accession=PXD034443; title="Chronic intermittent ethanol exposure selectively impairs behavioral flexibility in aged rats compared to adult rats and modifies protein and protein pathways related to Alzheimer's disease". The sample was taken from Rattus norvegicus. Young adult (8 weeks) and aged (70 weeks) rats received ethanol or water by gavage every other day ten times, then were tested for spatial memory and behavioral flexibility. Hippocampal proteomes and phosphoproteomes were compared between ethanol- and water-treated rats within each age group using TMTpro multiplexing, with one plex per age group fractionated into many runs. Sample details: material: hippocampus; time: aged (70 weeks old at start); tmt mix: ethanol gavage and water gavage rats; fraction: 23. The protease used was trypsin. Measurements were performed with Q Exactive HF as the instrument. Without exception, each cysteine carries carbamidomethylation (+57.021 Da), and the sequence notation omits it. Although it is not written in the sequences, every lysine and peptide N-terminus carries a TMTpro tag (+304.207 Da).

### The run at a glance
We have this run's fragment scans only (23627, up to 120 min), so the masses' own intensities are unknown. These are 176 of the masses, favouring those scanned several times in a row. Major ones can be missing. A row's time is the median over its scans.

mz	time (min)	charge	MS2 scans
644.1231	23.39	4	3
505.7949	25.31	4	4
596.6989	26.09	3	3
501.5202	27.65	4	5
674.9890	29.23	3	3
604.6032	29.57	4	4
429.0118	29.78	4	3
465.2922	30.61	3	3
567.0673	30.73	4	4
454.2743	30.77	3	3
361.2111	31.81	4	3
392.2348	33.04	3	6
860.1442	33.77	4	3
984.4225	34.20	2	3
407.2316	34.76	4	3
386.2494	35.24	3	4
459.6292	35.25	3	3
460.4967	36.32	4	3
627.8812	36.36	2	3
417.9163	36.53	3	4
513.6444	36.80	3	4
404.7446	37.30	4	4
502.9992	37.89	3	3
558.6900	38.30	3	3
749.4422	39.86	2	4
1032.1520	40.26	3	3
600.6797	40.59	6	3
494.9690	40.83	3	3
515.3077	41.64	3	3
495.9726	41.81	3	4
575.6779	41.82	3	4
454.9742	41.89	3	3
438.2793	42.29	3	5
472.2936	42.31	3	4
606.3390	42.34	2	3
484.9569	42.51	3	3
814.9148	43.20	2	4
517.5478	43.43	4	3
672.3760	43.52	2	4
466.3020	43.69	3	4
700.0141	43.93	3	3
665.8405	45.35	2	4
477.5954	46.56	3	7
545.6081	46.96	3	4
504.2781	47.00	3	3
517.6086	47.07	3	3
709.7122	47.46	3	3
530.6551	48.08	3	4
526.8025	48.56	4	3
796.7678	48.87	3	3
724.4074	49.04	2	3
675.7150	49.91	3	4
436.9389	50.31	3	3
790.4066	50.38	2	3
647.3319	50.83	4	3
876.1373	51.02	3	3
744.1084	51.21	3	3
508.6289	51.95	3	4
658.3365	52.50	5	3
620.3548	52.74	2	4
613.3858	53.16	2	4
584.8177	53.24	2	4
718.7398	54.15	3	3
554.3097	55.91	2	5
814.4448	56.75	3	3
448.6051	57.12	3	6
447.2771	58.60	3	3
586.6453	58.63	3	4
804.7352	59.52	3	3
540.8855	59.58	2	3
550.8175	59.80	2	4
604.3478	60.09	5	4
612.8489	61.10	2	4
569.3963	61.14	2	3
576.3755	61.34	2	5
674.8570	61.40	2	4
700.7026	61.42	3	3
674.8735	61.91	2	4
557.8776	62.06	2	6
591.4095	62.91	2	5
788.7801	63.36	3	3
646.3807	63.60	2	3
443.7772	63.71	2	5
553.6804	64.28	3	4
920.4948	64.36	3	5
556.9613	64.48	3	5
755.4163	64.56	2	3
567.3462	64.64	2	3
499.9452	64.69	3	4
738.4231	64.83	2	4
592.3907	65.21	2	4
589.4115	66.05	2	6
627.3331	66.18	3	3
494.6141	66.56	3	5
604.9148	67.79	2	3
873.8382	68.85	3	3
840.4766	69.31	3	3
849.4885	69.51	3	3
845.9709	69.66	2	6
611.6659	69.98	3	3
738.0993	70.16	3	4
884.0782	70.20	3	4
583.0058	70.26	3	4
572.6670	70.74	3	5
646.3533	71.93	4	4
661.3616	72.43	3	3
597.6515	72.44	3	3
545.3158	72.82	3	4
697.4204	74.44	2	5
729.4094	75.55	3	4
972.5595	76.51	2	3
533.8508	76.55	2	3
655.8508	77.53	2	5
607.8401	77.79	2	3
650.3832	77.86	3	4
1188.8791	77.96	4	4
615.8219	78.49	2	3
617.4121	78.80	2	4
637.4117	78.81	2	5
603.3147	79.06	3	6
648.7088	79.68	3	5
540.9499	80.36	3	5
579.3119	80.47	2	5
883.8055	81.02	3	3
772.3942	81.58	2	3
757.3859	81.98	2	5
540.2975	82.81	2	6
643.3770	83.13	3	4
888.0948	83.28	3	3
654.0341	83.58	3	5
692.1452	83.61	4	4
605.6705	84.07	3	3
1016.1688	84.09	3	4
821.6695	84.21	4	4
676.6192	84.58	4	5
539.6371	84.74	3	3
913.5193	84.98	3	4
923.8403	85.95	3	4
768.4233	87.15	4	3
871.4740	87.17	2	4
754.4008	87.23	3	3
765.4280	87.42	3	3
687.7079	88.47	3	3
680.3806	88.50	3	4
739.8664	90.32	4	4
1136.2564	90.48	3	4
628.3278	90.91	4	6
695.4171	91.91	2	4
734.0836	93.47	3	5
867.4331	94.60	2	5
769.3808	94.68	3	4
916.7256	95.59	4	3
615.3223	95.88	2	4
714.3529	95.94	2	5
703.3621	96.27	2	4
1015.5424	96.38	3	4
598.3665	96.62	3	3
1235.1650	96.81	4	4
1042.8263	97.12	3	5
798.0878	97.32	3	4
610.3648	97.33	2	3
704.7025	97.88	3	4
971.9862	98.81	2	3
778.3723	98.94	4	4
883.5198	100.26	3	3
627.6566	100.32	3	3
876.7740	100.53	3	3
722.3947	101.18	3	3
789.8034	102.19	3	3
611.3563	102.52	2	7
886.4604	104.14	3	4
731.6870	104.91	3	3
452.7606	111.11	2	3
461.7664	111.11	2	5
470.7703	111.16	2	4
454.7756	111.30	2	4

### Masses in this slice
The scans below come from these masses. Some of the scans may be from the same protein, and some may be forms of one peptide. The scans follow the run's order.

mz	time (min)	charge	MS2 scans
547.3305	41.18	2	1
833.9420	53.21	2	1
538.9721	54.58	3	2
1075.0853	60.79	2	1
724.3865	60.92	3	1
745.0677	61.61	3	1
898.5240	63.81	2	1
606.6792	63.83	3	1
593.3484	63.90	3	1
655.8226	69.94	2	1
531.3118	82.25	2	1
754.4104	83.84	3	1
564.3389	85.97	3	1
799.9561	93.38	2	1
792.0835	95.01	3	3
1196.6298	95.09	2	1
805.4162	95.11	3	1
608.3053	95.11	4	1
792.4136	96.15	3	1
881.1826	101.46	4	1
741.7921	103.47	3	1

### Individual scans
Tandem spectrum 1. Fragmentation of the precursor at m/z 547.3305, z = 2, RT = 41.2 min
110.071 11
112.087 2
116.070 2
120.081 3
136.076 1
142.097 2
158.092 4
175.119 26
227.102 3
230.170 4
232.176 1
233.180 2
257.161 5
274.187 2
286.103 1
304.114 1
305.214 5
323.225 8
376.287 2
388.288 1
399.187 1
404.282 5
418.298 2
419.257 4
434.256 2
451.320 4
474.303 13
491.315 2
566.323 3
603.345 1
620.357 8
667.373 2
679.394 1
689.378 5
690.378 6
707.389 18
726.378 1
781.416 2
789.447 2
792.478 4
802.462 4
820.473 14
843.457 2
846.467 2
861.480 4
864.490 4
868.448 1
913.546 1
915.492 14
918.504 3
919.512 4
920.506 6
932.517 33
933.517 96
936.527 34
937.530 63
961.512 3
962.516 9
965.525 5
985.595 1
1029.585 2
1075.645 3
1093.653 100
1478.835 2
Assigned peaks: 112.087: R-17 immonium, 158.092: y1-17, 175.119: y1, 257.161: y2-17, 274.187: y2, 305.214: whole tag, 376.287: a1, 404.282: b1, 474.303: y4, 491.315: b2, 603.345: y5, 620.357: b3, 679.394: a4, 689.378: b4-18, 690.378: y6, 707.389: b4, 792.478: a5, 802.462: b5-18, 820.473: b5, 1093.653: precursor
Sequence: VSESLVR (almost certain, 99%)
Source protein: E3 ubiquitin-protein ligase UBR4 (Ubr4, Q2TL32)

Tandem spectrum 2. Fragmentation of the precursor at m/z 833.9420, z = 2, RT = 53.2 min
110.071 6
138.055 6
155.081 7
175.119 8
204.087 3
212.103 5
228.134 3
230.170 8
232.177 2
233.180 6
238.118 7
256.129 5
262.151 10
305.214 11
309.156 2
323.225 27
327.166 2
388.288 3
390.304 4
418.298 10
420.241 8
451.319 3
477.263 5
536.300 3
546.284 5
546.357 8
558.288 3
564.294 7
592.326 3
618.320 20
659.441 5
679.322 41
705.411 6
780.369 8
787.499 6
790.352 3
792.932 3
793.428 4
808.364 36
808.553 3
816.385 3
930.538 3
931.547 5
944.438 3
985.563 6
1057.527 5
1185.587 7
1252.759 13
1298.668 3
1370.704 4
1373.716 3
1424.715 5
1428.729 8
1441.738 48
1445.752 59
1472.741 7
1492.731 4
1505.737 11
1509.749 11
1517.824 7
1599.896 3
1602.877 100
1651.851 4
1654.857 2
Assigned peaks: 175.119: y1, 262.151: y2, 305.214: whole tag, 390.304: a1, 418.298: b1, 546.357: b2, 618.320: y5, 659.441: b3, 787.499: b4, 816.385: y7-64, 944.438: y8-64, 985.563: b6-64, 1057.527: y9-64, 1185.587: y10-64
Sequence: LQLQM(+15.99)DNLESR (highly likely, 90%)
Source protein: Plexin-A1 (Plxna1, A0A8I6AGW9)

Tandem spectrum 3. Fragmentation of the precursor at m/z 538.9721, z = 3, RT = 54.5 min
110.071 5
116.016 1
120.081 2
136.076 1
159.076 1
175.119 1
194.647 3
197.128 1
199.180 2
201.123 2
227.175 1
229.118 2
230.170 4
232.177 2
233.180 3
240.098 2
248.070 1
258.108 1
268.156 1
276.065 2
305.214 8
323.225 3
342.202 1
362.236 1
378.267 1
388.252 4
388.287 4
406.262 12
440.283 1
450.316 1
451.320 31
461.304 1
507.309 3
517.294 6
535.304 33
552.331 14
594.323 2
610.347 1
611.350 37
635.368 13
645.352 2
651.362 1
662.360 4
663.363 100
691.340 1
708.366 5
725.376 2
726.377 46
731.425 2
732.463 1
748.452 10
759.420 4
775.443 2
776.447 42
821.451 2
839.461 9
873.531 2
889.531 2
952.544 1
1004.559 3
Assigned peaks: 199.180: int. LL-28, 201.123: int. LD-28, 227.175: int. LL, 229.118: int. LD, 240.098: int. EQ-18, 248.070: int. DC-28, 258.108: int. EQ, 276.065: int. DC, 305.214: whole tag, 342.202: int. LLD, 378.267: a1, 406.262: b1, 451.320: y1, 507.309: a2, 517.294: b2-18, 535.304: b2, 594.323: y2-17, 611.350: y2, 635.368: a3, 645.352: b3-18, 663.363: b3, 708.366: y3-18, 726.377: y3, 748.452: a4, 759.420: b4-17, 776.447: b4, 821.451: y4-18, 839.461: y4, 889.531: b5, 952.544: y5, 1004.559: b6
Sequence: TEQLLDCK (almost certain, 99%)
Source protein: Coiled coil domain containing 88A (Ccdc88a, A0ABK0LW68)

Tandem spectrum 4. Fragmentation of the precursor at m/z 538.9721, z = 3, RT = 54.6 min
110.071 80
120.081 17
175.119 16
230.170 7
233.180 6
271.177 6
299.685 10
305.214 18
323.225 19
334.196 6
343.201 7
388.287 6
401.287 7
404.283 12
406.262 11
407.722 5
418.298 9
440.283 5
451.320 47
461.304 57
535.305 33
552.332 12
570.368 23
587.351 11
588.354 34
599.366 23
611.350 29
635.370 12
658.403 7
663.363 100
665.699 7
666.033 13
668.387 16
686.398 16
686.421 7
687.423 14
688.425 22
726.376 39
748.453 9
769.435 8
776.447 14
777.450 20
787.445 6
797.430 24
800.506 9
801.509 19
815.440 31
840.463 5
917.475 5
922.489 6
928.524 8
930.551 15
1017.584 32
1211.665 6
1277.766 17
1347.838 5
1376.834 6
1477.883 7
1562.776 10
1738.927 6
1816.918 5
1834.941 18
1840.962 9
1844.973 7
The same precursor as scan 3 and at about the same time. The peaks in common include that scan's b1, b2, b3, b4, y1, y2 and y3.
Assigned peaks: 305.214: whole tag, 406.262: b1, 451.320: y1, 535.305: b2, 611.350: y2, 635.370: a3, 663.363: b3, 726.376: y3, 748.453: a4, 776.447: b4
Sequence: TEQLLDCK (almost certain, 99%)
Source protein: Coiled coil domain containing 88A (Ccdc88a, A0ABK0LW68)

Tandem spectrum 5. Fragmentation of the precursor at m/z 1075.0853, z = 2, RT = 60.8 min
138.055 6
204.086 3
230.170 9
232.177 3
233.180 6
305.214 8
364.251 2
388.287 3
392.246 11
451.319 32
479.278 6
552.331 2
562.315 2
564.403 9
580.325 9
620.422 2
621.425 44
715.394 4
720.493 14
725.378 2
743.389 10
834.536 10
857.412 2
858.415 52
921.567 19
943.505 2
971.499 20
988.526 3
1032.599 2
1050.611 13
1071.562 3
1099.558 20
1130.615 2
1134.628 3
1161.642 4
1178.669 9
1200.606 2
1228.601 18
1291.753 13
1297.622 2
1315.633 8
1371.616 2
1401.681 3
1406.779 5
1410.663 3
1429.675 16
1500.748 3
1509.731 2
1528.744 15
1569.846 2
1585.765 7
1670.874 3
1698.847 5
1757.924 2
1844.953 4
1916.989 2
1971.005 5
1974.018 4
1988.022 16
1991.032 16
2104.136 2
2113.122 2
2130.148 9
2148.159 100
Assigned peaks: 305.214: whole tag, 364.251: a1, 392.246: b1, 451.319: y1, 479.278: b2, 552.331: a3, 562.315: b3-18, 564.403: y2, 580.325: b3, 621.425: y3, 715.394: a4, 720.493: y4, 725.378: b4-18, 743.389: b4, 834.536: y5, 858.415: b5, 921.567: y6, 943.505: a6, 971.499: b6, 1032.599: y7-18, 1050.611: y7, 1071.562: a7, 1099.558: b7, 1161.642: y8-17, 1178.669: y8, 1200.606: a8, 1228.601: b8, 1291.753: y9, 1297.622: b9-18, 1315.633: b9, 1401.681: a10, 1406.779: y10, 1429.675: b10, 1500.748: a11, 1528.744: b11, 1569.846: y11, 1585.765: b12, 1698.847: b13, 1757.924: y13
Sequence: SSTYDLQESNVGLK (almost certain, 99%)
Source protein: a variant or close relative of Septin-11 (Septin11, B3GNI6)

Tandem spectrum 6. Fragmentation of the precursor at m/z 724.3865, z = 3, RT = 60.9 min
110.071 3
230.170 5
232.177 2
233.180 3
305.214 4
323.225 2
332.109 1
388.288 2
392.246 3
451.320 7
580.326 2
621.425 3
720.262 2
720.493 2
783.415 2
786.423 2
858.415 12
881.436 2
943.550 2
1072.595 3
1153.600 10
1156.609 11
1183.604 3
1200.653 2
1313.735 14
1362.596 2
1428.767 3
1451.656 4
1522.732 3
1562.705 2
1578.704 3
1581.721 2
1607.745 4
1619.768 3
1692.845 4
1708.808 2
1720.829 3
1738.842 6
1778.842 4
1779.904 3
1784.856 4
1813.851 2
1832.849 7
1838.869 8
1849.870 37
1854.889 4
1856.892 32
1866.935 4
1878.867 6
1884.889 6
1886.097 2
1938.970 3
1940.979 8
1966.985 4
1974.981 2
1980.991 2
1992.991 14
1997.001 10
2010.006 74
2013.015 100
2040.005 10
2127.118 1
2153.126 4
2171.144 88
Assigned peaks: 305.214: whole tag, 392.246: b1, 451.320: y1, 580.326: b3, 621.425: y3, 720.493: y4, 858.415: b5, 1072.595: y7, 1200.653: y8, 1313.735: y9, 1428.767: y10, 1451.656: b10, 1607.745: b12, 1692.845: a13, 1720.829: b13, 1779.904: y13, 2171.144: precursor
Sequence: SSTYDLQESNVGLK with a sodium ion in place of a proton (+21.982 Da) (unlocalised) (about even, 40%)
Source protein: a variant or close relative of Septin-11 (Septin11, B3GNI6), if the peptide is right

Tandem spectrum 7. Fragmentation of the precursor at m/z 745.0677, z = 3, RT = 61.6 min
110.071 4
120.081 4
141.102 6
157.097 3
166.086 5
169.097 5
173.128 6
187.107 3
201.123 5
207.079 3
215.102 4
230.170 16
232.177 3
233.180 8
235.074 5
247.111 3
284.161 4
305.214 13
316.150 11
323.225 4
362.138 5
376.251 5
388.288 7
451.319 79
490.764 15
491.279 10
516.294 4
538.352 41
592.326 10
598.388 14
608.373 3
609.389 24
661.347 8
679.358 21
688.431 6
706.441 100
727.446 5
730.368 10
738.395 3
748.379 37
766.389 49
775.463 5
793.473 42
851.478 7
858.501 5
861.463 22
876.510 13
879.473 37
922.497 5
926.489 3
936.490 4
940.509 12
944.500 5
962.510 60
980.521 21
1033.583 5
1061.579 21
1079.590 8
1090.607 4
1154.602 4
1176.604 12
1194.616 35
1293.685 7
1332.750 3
Assigned peaks: 141.102: int. PA-28, 169.097: int. PA, 173.128: int. SL-28, 187.107: int. VD-28, 201.123: int. SL, 207.079: int. M(+15.99)S-28, 215.102: int. VD, 235.074: int. M(+15.99)S, 247.111: int. VM(+15.99), 305.214: whole tag, 316.150: int. TVD, 362.138: int. DVM(+15.99), 376.251: b1, 451.319: y1, 491.279: b2, 538.352: y2, 592.326: b3, 609.389: y3, 661.347: b4-18, 679.358: b4, 688.431: y4-18, 706.441: y4, 738.395: a5, 748.379: b5-18, 766.389: b5, 775.463: y5-18, 793.473: y5, 851.478: a6, 861.463: b6-18, 876.510: y6-64, 879.473: b6, 922.497: y6-18, 940.509: y6, 962.510: b7-18, 980.521: b7, 1061.579: b8-18, 1079.590: b8, 1090.607: y8-64, 1154.602: y8, 1176.604: b9-18, 1194.616: b9, 1293.685: b10
Sequence: ADTSSLTVDVM(+15.99)SPASK (almost certain, 99%)
Source protein: Golgi reassembly stacking protein 2 (Gorasp2, A0A8I6A616)

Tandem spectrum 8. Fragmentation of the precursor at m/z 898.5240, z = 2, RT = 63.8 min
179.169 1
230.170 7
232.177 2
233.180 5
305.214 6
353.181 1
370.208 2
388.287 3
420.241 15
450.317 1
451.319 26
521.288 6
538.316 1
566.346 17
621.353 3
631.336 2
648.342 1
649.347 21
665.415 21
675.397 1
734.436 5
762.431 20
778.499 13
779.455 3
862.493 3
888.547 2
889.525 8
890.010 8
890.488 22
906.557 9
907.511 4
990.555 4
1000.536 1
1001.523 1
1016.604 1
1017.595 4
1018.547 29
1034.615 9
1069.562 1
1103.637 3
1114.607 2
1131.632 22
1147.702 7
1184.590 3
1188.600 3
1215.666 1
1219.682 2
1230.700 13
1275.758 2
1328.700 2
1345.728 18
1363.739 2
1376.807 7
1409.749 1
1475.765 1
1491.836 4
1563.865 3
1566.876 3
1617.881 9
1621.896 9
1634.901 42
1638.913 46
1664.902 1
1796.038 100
Assigned peaks: 305.214: whole tag, 370.208: int. QLQ, 420.241: b1, 451.319: y1, 521.288: b2, 566.346: y2, 621.353: a3, 631.336: b3-18, 649.347: b3, 665.415: y3, 734.436: a4, 762.431: b4, 778.499: y4, 862.493: a5, 888.547: y5-18, 889.525: precursor-18(2+), 890.010: precursor-17(2+), 890.488: b5, 906.557: y5, 990.555: a6, 1000.536: b6-18, 1001.523: b6-17, 1016.604: y6-18, 1017.595: y6-17, 1018.547: b6, 1034.615: y6, 1103.637: a7, 1114.607: b7-17, 1131.632: b7, 1147.702: y7, 1230.700: b8, 1275.758: y8, 1328.700: b9-17, 1345.728: b9, 1376.807: y9, 1796.038: precursor
Sequence: DTQLQQIVDK (almost certain, 99%)
Source protein: Calcineurin subunit B type 1 (Ppp3r1, P63100)

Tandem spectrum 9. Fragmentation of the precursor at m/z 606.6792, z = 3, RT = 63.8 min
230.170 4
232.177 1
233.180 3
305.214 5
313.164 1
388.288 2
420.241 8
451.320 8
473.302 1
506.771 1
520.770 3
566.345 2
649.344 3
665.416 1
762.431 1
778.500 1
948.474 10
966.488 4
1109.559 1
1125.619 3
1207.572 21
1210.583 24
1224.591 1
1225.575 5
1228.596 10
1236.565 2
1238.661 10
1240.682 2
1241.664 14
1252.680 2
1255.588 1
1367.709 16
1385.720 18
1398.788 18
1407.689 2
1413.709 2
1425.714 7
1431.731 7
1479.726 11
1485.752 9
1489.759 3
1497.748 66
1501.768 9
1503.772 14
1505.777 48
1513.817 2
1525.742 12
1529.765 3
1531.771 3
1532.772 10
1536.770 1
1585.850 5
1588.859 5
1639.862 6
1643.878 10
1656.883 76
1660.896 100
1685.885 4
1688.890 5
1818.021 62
Assigned peaks: none
Sequence: none found

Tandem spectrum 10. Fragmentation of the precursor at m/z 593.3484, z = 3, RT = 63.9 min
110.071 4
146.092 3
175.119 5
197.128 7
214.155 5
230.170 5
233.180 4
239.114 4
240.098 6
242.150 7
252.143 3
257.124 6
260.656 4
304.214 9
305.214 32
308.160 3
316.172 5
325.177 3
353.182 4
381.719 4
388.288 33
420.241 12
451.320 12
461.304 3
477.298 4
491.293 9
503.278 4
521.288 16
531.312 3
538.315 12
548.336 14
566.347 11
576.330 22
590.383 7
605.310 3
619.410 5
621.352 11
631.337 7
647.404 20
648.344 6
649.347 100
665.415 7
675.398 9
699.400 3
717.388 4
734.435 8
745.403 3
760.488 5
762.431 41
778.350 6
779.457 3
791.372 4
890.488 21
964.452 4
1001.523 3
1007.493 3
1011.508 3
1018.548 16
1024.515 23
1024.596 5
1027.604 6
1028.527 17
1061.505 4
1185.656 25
Assigned peaks: none
Sequence: no confident match

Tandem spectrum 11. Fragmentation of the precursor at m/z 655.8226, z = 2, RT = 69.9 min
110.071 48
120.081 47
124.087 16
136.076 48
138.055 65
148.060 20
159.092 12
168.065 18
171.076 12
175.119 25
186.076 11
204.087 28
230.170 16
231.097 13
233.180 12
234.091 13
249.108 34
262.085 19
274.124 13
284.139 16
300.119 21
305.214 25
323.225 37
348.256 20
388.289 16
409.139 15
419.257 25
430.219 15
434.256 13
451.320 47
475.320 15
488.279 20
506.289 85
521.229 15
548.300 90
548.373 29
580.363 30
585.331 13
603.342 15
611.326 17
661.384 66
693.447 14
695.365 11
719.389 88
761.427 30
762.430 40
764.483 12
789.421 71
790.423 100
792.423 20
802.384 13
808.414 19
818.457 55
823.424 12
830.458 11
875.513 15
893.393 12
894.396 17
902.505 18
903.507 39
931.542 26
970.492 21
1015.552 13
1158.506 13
Assigned peaks: 148.060: y1, 159.092: W immonium, 231.097: y2-18, 249.108: y2, 305.214: whole tag, 409.139: y3, 419.257: b1, 488.279: b2-18, 506.289: b2, 585.331: b3-18, 603.342: b3, 761.427: a4, 789.421: b4, 902.505: b5
Sequence: NSPWLCTE (almost certain, 99%)
Source protein: a variant or close relative of Septin-11 (Septin11, B3GNI6)

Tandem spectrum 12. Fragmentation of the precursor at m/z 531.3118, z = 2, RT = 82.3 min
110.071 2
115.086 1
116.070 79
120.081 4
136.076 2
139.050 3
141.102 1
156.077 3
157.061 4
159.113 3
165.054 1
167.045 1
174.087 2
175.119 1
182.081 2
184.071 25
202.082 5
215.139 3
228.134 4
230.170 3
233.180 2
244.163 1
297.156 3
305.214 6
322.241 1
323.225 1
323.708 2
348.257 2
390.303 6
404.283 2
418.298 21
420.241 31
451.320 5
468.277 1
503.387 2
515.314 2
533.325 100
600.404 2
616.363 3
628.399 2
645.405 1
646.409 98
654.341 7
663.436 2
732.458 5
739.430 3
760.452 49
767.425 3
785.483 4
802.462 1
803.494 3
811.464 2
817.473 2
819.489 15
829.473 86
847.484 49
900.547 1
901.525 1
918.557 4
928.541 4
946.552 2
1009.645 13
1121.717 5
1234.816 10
Assigned peaks: 116.070: y1, 174.087: int. NS-28, 184.071: int. NS-18, 202.082: int. NS, 215.139: y2, 228.134: int. LN, 305.214: whole tag, 420.241: b1, 515.314: b2-18, 533.325: b2, 628.399: b3-18, 646.409: b3, 732.458: a4, 760.452: b4, 819.489: a5, 829.473: b5-18, 847.484: b5, 918.557: a6, 928.541: b6-18, 946.552: b6
Sequence: DLLNSVP (almost certain, 99%)
Source protein: E3 ubiquitin-protein ligase UBR4 (Ubr4, Q2TL32)

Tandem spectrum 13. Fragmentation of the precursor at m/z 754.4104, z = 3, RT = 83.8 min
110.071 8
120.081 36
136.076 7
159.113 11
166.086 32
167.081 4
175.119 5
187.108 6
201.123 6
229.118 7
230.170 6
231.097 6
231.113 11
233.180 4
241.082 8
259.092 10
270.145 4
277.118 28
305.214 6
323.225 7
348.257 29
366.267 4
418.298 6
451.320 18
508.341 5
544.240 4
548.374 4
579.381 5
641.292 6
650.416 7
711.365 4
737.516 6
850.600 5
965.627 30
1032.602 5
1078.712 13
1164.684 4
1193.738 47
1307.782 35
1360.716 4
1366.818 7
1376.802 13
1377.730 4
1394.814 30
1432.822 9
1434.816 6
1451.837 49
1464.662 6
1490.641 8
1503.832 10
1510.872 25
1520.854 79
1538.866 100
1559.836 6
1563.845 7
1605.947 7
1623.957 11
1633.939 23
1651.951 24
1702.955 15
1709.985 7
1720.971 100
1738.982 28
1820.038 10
Assigned peaks: 120.081: F immonium, 159.113: int. SV-28, 166.086: y1, 187.108: int. SV, 201.123: int. SL, 229.118: int. LD, 231.097: int. EE-28, 241.082: int. EE-18, 259.092: int. EE, 277.118: y2-18, 305.214: whole tag, 737.516: b1, 850.600: b2, 965.627: b3, 1078.712: b4, 1193.738: b5, 1307.782: b6, 1366.818: a7, 1376.802: b7-18, 1394.814: b7, 1434.816: b8-17, 1451.837: b8, 1510.872: a9, 1520.854: b9-18, 1538.866: b9, 1623.957: a10, 1633.939: b10-18, 1651.951: b10, 1720.971: b11-18, 1738.982: b11, 1820.038: b12-18
Sequence: KLDLDNSGSLSVEEF (almost certain, 99%)
Source protein: Calcineurin subunit B type 1 (Ppp3r1, P63100)

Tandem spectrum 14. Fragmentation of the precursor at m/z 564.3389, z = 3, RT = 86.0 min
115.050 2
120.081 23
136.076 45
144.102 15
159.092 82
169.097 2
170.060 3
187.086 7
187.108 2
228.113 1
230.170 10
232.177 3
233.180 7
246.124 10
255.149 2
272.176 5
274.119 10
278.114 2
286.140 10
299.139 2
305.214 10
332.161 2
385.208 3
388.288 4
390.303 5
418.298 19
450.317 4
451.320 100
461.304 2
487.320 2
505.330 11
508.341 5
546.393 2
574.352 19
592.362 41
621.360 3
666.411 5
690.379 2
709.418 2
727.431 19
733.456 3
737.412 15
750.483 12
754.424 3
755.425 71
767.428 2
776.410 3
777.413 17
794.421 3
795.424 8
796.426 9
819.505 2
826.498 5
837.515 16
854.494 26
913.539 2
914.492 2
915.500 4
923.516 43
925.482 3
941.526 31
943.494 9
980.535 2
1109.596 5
Assigned peaks: 136.076: Y immonium, 159.092: W immonium, 169.097: int. VS-18, 187.108: int. VS, 246.124: int. SW-28, 274.119: int. SW, 305.214: whole tag, 390.303: a1, 418.298: b1, 451.320: y1, 487.320: b2-18, 505.330: b2, 546.393: y2-18, 574.352: b3-18, 592.362: b3, 727.431: a4, 733.456: y3-17, 737.412: b4-18, 750.483: y3, 755.425: b4, 819.505: y4-18, 826.498: a5, 837.515: y4, 854.494: b5, 923.516: b6-18, 941.526: b6, 1109.596: b7-18
Sequence: ISSYVSWIK (almost certain, 99%)
Source protein: E3 ubiquitin-protein ligase UBR4 (Ubr4, Q2TL32)

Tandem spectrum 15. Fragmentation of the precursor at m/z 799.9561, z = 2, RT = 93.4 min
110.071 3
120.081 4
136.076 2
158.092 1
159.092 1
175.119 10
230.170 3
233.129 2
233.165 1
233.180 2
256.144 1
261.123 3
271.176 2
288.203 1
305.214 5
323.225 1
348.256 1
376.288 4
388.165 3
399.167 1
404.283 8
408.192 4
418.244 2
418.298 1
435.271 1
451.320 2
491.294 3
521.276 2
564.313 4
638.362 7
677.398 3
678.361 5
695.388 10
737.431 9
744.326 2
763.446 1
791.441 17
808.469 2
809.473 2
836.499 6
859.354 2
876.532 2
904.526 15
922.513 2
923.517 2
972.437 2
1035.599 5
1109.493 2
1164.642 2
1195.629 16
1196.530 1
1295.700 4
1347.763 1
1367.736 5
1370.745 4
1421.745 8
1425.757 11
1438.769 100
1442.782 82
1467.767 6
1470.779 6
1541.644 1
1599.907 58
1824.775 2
Assigned peaks: 120.081: F immonium, 136.076: Y immonium, 158.092: y1-17, 175.119: y1, 271.176: y2-17, 288.203: y2, 305.214: whole tag, 376.288: a1, 388.165: int. CLN, 404.283: b1, 408.192: int. PYF, 418.244: y3-17, 435.271: y3, 521.276: int. LPYF, 564.313: b2, 677.398: b3, 678.361: y5-17, 695.388: y5, 763.446: a4, 791.441: b4, 808.469: y6, 876.532: a5, 904.526: b5, 922.513: y7, 923.517: y7 13C, 1035.599: y8, 1164.642: b7, 1195.629: y9
Sequence: VCLNLPYFLR (almost certain, 99%)
Source protein: E3 ubiquitin-protein ligase UBR4 (Ubr4, Q2TL32)

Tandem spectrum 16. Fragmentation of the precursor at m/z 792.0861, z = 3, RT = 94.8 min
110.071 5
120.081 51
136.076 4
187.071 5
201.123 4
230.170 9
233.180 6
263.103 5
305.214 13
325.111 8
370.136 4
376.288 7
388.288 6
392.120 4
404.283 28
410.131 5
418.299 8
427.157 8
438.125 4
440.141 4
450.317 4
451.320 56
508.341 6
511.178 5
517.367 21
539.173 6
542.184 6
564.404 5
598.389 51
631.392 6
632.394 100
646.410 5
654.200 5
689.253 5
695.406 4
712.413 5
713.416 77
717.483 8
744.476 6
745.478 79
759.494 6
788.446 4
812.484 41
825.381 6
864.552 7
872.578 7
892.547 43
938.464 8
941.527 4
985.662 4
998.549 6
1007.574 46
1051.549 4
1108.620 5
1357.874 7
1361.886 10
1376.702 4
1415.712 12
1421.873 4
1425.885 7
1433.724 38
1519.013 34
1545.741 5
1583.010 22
Assigned peaks: 120.081: F immonium, 187.071: int. GE, 263.103: int. FD, 305.214: whole tag, 370.136: int. TD(-18.01)GN, 376.288: a1, 404.283: b1, 451.320: y1, 517.367: b2, 598.389: y2, 632.394: b3, 695.406: y3-18, 713.416: y3, 717.483: a4, 745.478: b4, 812.484: y4, 864.552: a5, 892.547: b5, 941.527: y5, 998.549: y6, 1007.574: b6, 1108.620: b7, 1376.702: b10, 1415.712: b11-18, 1433.724: b11, 1545.741: b12-17
Sequence: VIDIFDTD(-18.01)GNGEVDFK (more likely than not, 75%); or VIDIFDT(-18.01)DGNGEVDFK (less likely, 10%)
Positional isomers that this scan does not fully resolve.
Source protein: Calcineurin subunit B type 1 (Ppp3r1, P63100)

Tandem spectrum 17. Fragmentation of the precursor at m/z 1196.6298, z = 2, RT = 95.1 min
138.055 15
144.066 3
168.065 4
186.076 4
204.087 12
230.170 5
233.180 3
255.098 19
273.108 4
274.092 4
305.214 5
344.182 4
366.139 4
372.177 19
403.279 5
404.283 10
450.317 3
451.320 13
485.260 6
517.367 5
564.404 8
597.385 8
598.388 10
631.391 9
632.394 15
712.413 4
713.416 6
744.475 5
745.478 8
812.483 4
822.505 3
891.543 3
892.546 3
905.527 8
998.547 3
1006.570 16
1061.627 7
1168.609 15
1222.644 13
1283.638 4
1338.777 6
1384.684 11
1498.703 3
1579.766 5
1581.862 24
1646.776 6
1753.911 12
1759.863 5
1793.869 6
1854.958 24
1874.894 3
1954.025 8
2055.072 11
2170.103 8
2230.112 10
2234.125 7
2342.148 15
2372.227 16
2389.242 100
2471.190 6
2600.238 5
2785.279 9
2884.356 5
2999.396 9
Assigned peaks: 305.214: whole tag, 404.283: b1, 451.320: y1, 517.367: b2, 598.388: y2, 632.394: b3, 713.416: y3, 745.478: b4, 812.483: y4, 892.546: b5, 998.547: y6
Sequence: VIDIFDTDGNGEVDFK (highly likely, 90%)
Source protein: Calcineurin subunit B type 1 (Ppp3r1, P63100)

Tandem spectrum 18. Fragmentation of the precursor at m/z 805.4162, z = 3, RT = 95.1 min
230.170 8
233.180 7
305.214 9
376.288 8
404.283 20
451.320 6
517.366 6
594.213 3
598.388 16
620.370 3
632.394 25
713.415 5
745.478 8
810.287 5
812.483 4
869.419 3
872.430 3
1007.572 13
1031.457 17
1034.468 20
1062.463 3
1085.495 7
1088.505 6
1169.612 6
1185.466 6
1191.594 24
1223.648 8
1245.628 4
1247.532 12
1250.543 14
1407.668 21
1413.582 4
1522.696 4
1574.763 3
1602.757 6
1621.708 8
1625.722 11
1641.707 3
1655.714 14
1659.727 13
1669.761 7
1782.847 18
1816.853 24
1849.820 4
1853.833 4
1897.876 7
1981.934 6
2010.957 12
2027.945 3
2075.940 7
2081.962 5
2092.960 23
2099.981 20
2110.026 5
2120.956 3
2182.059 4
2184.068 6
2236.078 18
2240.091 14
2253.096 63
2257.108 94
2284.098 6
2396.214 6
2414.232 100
Compared with scan 17, the neutral mass is about 21.98 Da heavier. Recurring here: scan 17's b1, b2, b3, b4, y1, y2, y3 and y4.
Assigned peaks: 305.214: whole tag, 376.288: a1, 404.283: b1, 451.320: y1, 517.366: b2, 598.388: y2, 632.394: b3, 713.415: y3, 745.478: b4, 812.483: y4, 1007.572: b6, 1191.594: y8, 1223.648: b8, 1407.668: y10, 1522.696: y11, 1574.763: a12, 1602.757: b12, 1669.761: y12, 1782.847: y13, 1816.853: b14, 1897.876: y14, 2010.957: y15, 2414.232: precursor
Sequence: VIDIFDTDGNGEVDFK with a sodium ion in place of a proton (+21.982 Da); the site is not settled (highly likely, 90%)
Source protein: Calcineurin subunit B type 1 (Ppp3r1, P63100)

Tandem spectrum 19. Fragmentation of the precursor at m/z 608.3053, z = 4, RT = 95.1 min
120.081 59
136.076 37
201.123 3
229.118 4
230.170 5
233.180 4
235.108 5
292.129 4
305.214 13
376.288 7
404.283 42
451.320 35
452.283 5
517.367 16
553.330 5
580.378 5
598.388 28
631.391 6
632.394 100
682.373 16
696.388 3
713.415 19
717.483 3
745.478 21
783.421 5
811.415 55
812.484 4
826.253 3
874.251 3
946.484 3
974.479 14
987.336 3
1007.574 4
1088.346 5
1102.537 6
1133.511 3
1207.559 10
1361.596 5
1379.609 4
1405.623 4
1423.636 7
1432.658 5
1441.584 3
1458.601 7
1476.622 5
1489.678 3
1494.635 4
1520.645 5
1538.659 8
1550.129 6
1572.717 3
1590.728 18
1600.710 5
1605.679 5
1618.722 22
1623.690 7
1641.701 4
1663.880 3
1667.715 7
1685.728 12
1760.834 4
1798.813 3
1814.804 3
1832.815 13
Relative to scan 17, the neutral mass is about 37.95 Da heavier. The peaks in common include scan 17's b1, b2, b3, b4, y1, y2, y3 and y4.
Assigned peaks: 120.081: F immonium, 201.123: int. ID-28, 229.118: int. ID, 305.214: whole tag, 376.288: a1, 404.283: b1, 451.320: y1, 517.367: b2, 580.378: y2-18, 598.388: y2, 632.394: b3, 696.388: y3-17, 713.415: y3, 717.483: a4, 745.478: b4, 812.484: y4, 1007.574: b6, 1405.623: y10-18, 1423.636: y10, 1432.658: b10, 1489.678: b11, 1520.645: y11-18, 1538.659: y11, 1590.728: a12, 1600.710: b12-18, 1618.722: b12, 1667.715: y12-18, 1685.728: y12, 1798.813: y13, 1814.804: b14-18, 1832.815: b14
Sequence: VIDIFDTDGNGEVDFK, carrying a calcium ion in place of two protons (+37.947 Da) at an undetermined site (highly likely, 90%)
Source protein: Calcineurin subunit B type 1 (Ppp3r1, P63100)

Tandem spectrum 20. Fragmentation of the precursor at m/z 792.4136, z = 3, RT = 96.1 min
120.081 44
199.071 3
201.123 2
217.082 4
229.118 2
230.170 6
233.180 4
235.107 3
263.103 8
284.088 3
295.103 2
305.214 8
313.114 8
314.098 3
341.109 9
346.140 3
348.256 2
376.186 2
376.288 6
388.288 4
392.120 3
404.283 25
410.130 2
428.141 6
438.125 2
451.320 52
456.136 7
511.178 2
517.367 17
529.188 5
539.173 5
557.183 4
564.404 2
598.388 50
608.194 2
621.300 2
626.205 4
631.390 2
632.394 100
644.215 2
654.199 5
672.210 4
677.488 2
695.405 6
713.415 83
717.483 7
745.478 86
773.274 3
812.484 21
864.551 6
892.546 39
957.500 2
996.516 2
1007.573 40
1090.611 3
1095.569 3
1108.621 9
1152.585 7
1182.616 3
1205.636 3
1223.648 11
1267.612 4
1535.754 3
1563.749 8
Compared with scan 17, this peptide measures about 17.03 Da lighter. The peaks in common include scan 17's b2, b3, b4, b5, y1, y2, y3 and y4.
Assigned peaks: 120.081: F immonium, 199.071: int. DT-18, 201.123: int. ID-28, 217.082: int. DT, 229.118: int. ID, 235.107: int. FD-28, 263.103: int. FD, 284.088: int. N(-17.03)GE, 305.214: whole tag, 341.109: int. GN(-17.03)GE, 376.186: int. DIF, 376.288: a1, 404.283: b1, 451.320: y1, 517.367: b2, 598.388: y2, 632.394: b3, 695.405: y3-18, 713.415: y3, 717.483: a4, 745.478: b4, 812.484: y4, 864.551: a5, 892.546: b5, 1007.573: b6, 1090.611: b7-18, 1095.569: y7, 1108.621: b7, 1152.585: y8, 1205.636: b8-18, 1223.648: b8, 1267.612: y9, 1535.754: a12, 1563.749: b12
Sequence: VIDIFDTDGN(-17.03)GEVDFK (more likely than not, 70%)
Source protein: Calcineurin subunit B type 1 (Ppp3r1, P63100), if the peptide is right

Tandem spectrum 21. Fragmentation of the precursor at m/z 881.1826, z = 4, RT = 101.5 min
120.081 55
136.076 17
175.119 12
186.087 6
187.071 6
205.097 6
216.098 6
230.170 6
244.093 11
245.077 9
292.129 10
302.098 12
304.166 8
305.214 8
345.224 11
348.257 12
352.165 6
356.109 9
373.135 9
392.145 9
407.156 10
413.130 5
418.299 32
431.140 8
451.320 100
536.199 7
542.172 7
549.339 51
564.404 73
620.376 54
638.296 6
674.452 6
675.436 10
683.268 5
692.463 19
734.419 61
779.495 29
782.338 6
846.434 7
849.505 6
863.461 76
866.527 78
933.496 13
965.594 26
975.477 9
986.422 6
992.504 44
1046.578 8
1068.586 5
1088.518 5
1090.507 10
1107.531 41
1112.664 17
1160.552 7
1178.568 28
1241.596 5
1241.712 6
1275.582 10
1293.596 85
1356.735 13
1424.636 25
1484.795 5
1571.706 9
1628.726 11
Assigned peaks: 120.081: F immonium, 136.076: Y immonium, 186.087: int. AN, 187.071: int. DA, 205.097: int. FG, 216.098: int. SQ, 244.093: int. NE, 245.077: int. ED, 292.129: int. YQ, 302.098: int. DAD, 304.166: int. GFV, 305.214: whole tag, 352.165: int. FGF, 373.135: int. NEE, 392.145: int. DEF, 407.156: int. YQD, 418.299: b1, 431.140: int. EDAD, 451.320: y1, 536.199: int. YQDE, 549.339: b2, 564.404: y2, 620.376: b3, 674.452: y3-18, 675.436: y3-17, 692.463: y3, 734.419: b4, 779.495: y4, 846.434: b5-17, 849.505: y5-17, 863.461: b5, 866.527: y5, 965.594: y6, 975.477: b6-17, 992.504: b6, 1090.507: b7-17, 1107.531: b7, 1112.664: y7, 1160.552: b8-18, 1178.568: b8, 1241.712: y8, 1275.582: b9-18, 1293.596: b9, 1356.735: y9, 1424.636: b10, 1484.795: y10, 1571.706: b11, 1628.726: b12
Sequence: LMANEEDADMFGFVYQDEFVSSQLK (almost certain, 99%)
Source protein: Plexin-A1 (Plxna1, A0A8I6AGW9)

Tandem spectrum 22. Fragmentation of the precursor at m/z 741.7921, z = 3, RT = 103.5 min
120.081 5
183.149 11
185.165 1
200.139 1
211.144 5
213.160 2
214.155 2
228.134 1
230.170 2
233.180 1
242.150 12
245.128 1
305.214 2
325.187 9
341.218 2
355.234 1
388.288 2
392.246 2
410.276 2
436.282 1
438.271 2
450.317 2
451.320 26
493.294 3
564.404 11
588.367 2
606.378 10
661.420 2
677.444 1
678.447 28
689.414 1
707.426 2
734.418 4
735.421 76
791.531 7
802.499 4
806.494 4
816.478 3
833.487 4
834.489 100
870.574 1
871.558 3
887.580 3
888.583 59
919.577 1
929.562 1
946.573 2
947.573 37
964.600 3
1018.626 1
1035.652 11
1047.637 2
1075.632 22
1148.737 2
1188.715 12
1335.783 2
Assigned peaks: 120.081: F immonium, 183.149: int. PI-28, 185.165: int. VL-28, 200.139: int. IN-28, 211.144: int. PI, 213.160: int. VL, 214.155: int. LQ-28, 228.134: int. IN, 242.150: int. LQ, 245.128: int. FP, 305.214: whole tag, 325.187: int. PIN, 341.218: int. VLQ, 355.234: int. LQL, 392.246: b1, 436.282: y5-17(2+), 438.271: int. PINI, 451.320: y1, 493.294: b2, 564.404: y2, 588.367: b3-18, 606.378: b3, 661.420: y3-17, 678.447: y3, 707.426: a4, 735.421: b4, 791.531: y4, 806.494: a5, 816.478: b5-18, 834.489: b5, 871.558: y5-17, 888.583: y5, 919.577: a6, 929.562: b6-18, 947.573: b6, 1018.626: y6-17, 1035.652: y6, 1047.637: a7, 1075.632: b7, 1148.737: y7, 1188.715: b8, 1335.783: b9
Sequence: STLEVLQLFPINIK (almost certain, 99%)
Source protein: E3 ubiquitin-protein ligase UBR4 (Ubr4, Q2TL32)

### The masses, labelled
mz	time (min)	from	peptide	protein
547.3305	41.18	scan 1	VSESLVR	Ubr4
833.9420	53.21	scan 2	LQLQM(+15.99)DNLESR	Plxna1
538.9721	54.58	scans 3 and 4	TEQLLDCK	Ccdc88a
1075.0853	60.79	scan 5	SSTYDLQESNVGLK	a variant or close relative of Septin11
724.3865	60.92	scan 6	SSTYDLQESNVGLK with a sodium ion in place of a proton (+21.982 Da) (unlocalised) (only a guess)	a variant or close relative of Septin11, if the peptide is right
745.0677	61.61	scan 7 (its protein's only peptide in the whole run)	ADTSSLTVDVM(+15.99)SPASK	Gorasp2 (rests on one peptide)
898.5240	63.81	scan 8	DTQLQQIVDK	Ppp3r1
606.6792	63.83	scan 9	unknown	-
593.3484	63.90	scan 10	unknown	-
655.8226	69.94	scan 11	NSPWLCTE	a variant or close relative of Septin11
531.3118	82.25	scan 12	DLLNSVP	Ubr4
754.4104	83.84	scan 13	KLDLDNSGSLSVEEF	Ppp3r1
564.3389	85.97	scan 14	ISSYVSWIK	Ubr4
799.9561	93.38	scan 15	VCLNLPYFLR	Ubr4
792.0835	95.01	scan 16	VIDIFDTD(-18.01)GNGEVDFK (site uncertain)	Ppp3r1
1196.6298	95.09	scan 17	VIDIFDTDGNGEVDFK	Ppp3r1
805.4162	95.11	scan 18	VIDIFDTDGNGEVDFK with a sodium ion in place of a proton (+21.982 Da) (unlocalised)	Ppp3r1
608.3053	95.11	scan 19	VIDIFDTDGNGEVDFK and a calcium ion in place of two protons (+37.947 Da), position not fixed by the fragments	Ppp3r1
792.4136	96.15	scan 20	VIDIFDTDGN(-17.03)GEVDFK (uncertain)	Ppp3r1, if the peptide is right
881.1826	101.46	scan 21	LMANEEDADMFGFVYQDEFVSSQLK	Plxna1
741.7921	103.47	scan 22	STLEVLQLFPINIK	Ubr4

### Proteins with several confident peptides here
- Scans 1, 12, 14, 15 and 22: 5 peptides of E3 ubiquitin-protein ligase UBR4 (Ubr4, Q2TL32). These scans cover residues 259-268, 1049-1057, 1752-1758, 2139-2152 and 5188-5194 of its 5194 residues.
- Scans 2 and 21: 2 peptides of Plexin-A1 (Plxna1, A0A8I6AGW9). These scans cover residues 305-329 and 1380-1390 of its 1995 residues.
- Scans 5 and 11: 2 peptides of Septin-11 (Septin11, B3GNI6) or of its close relatives. Scan 6 may belong here too.
- Scans 8, 13, 16, 17, 18 and 19: 3 peptides of Calcineurin subunit B type 1 (Ppp3r1, P63100). These scans cover residues 29-43, 58-73 and 126-135 of its 170 residues. Scan 20 may belong here too.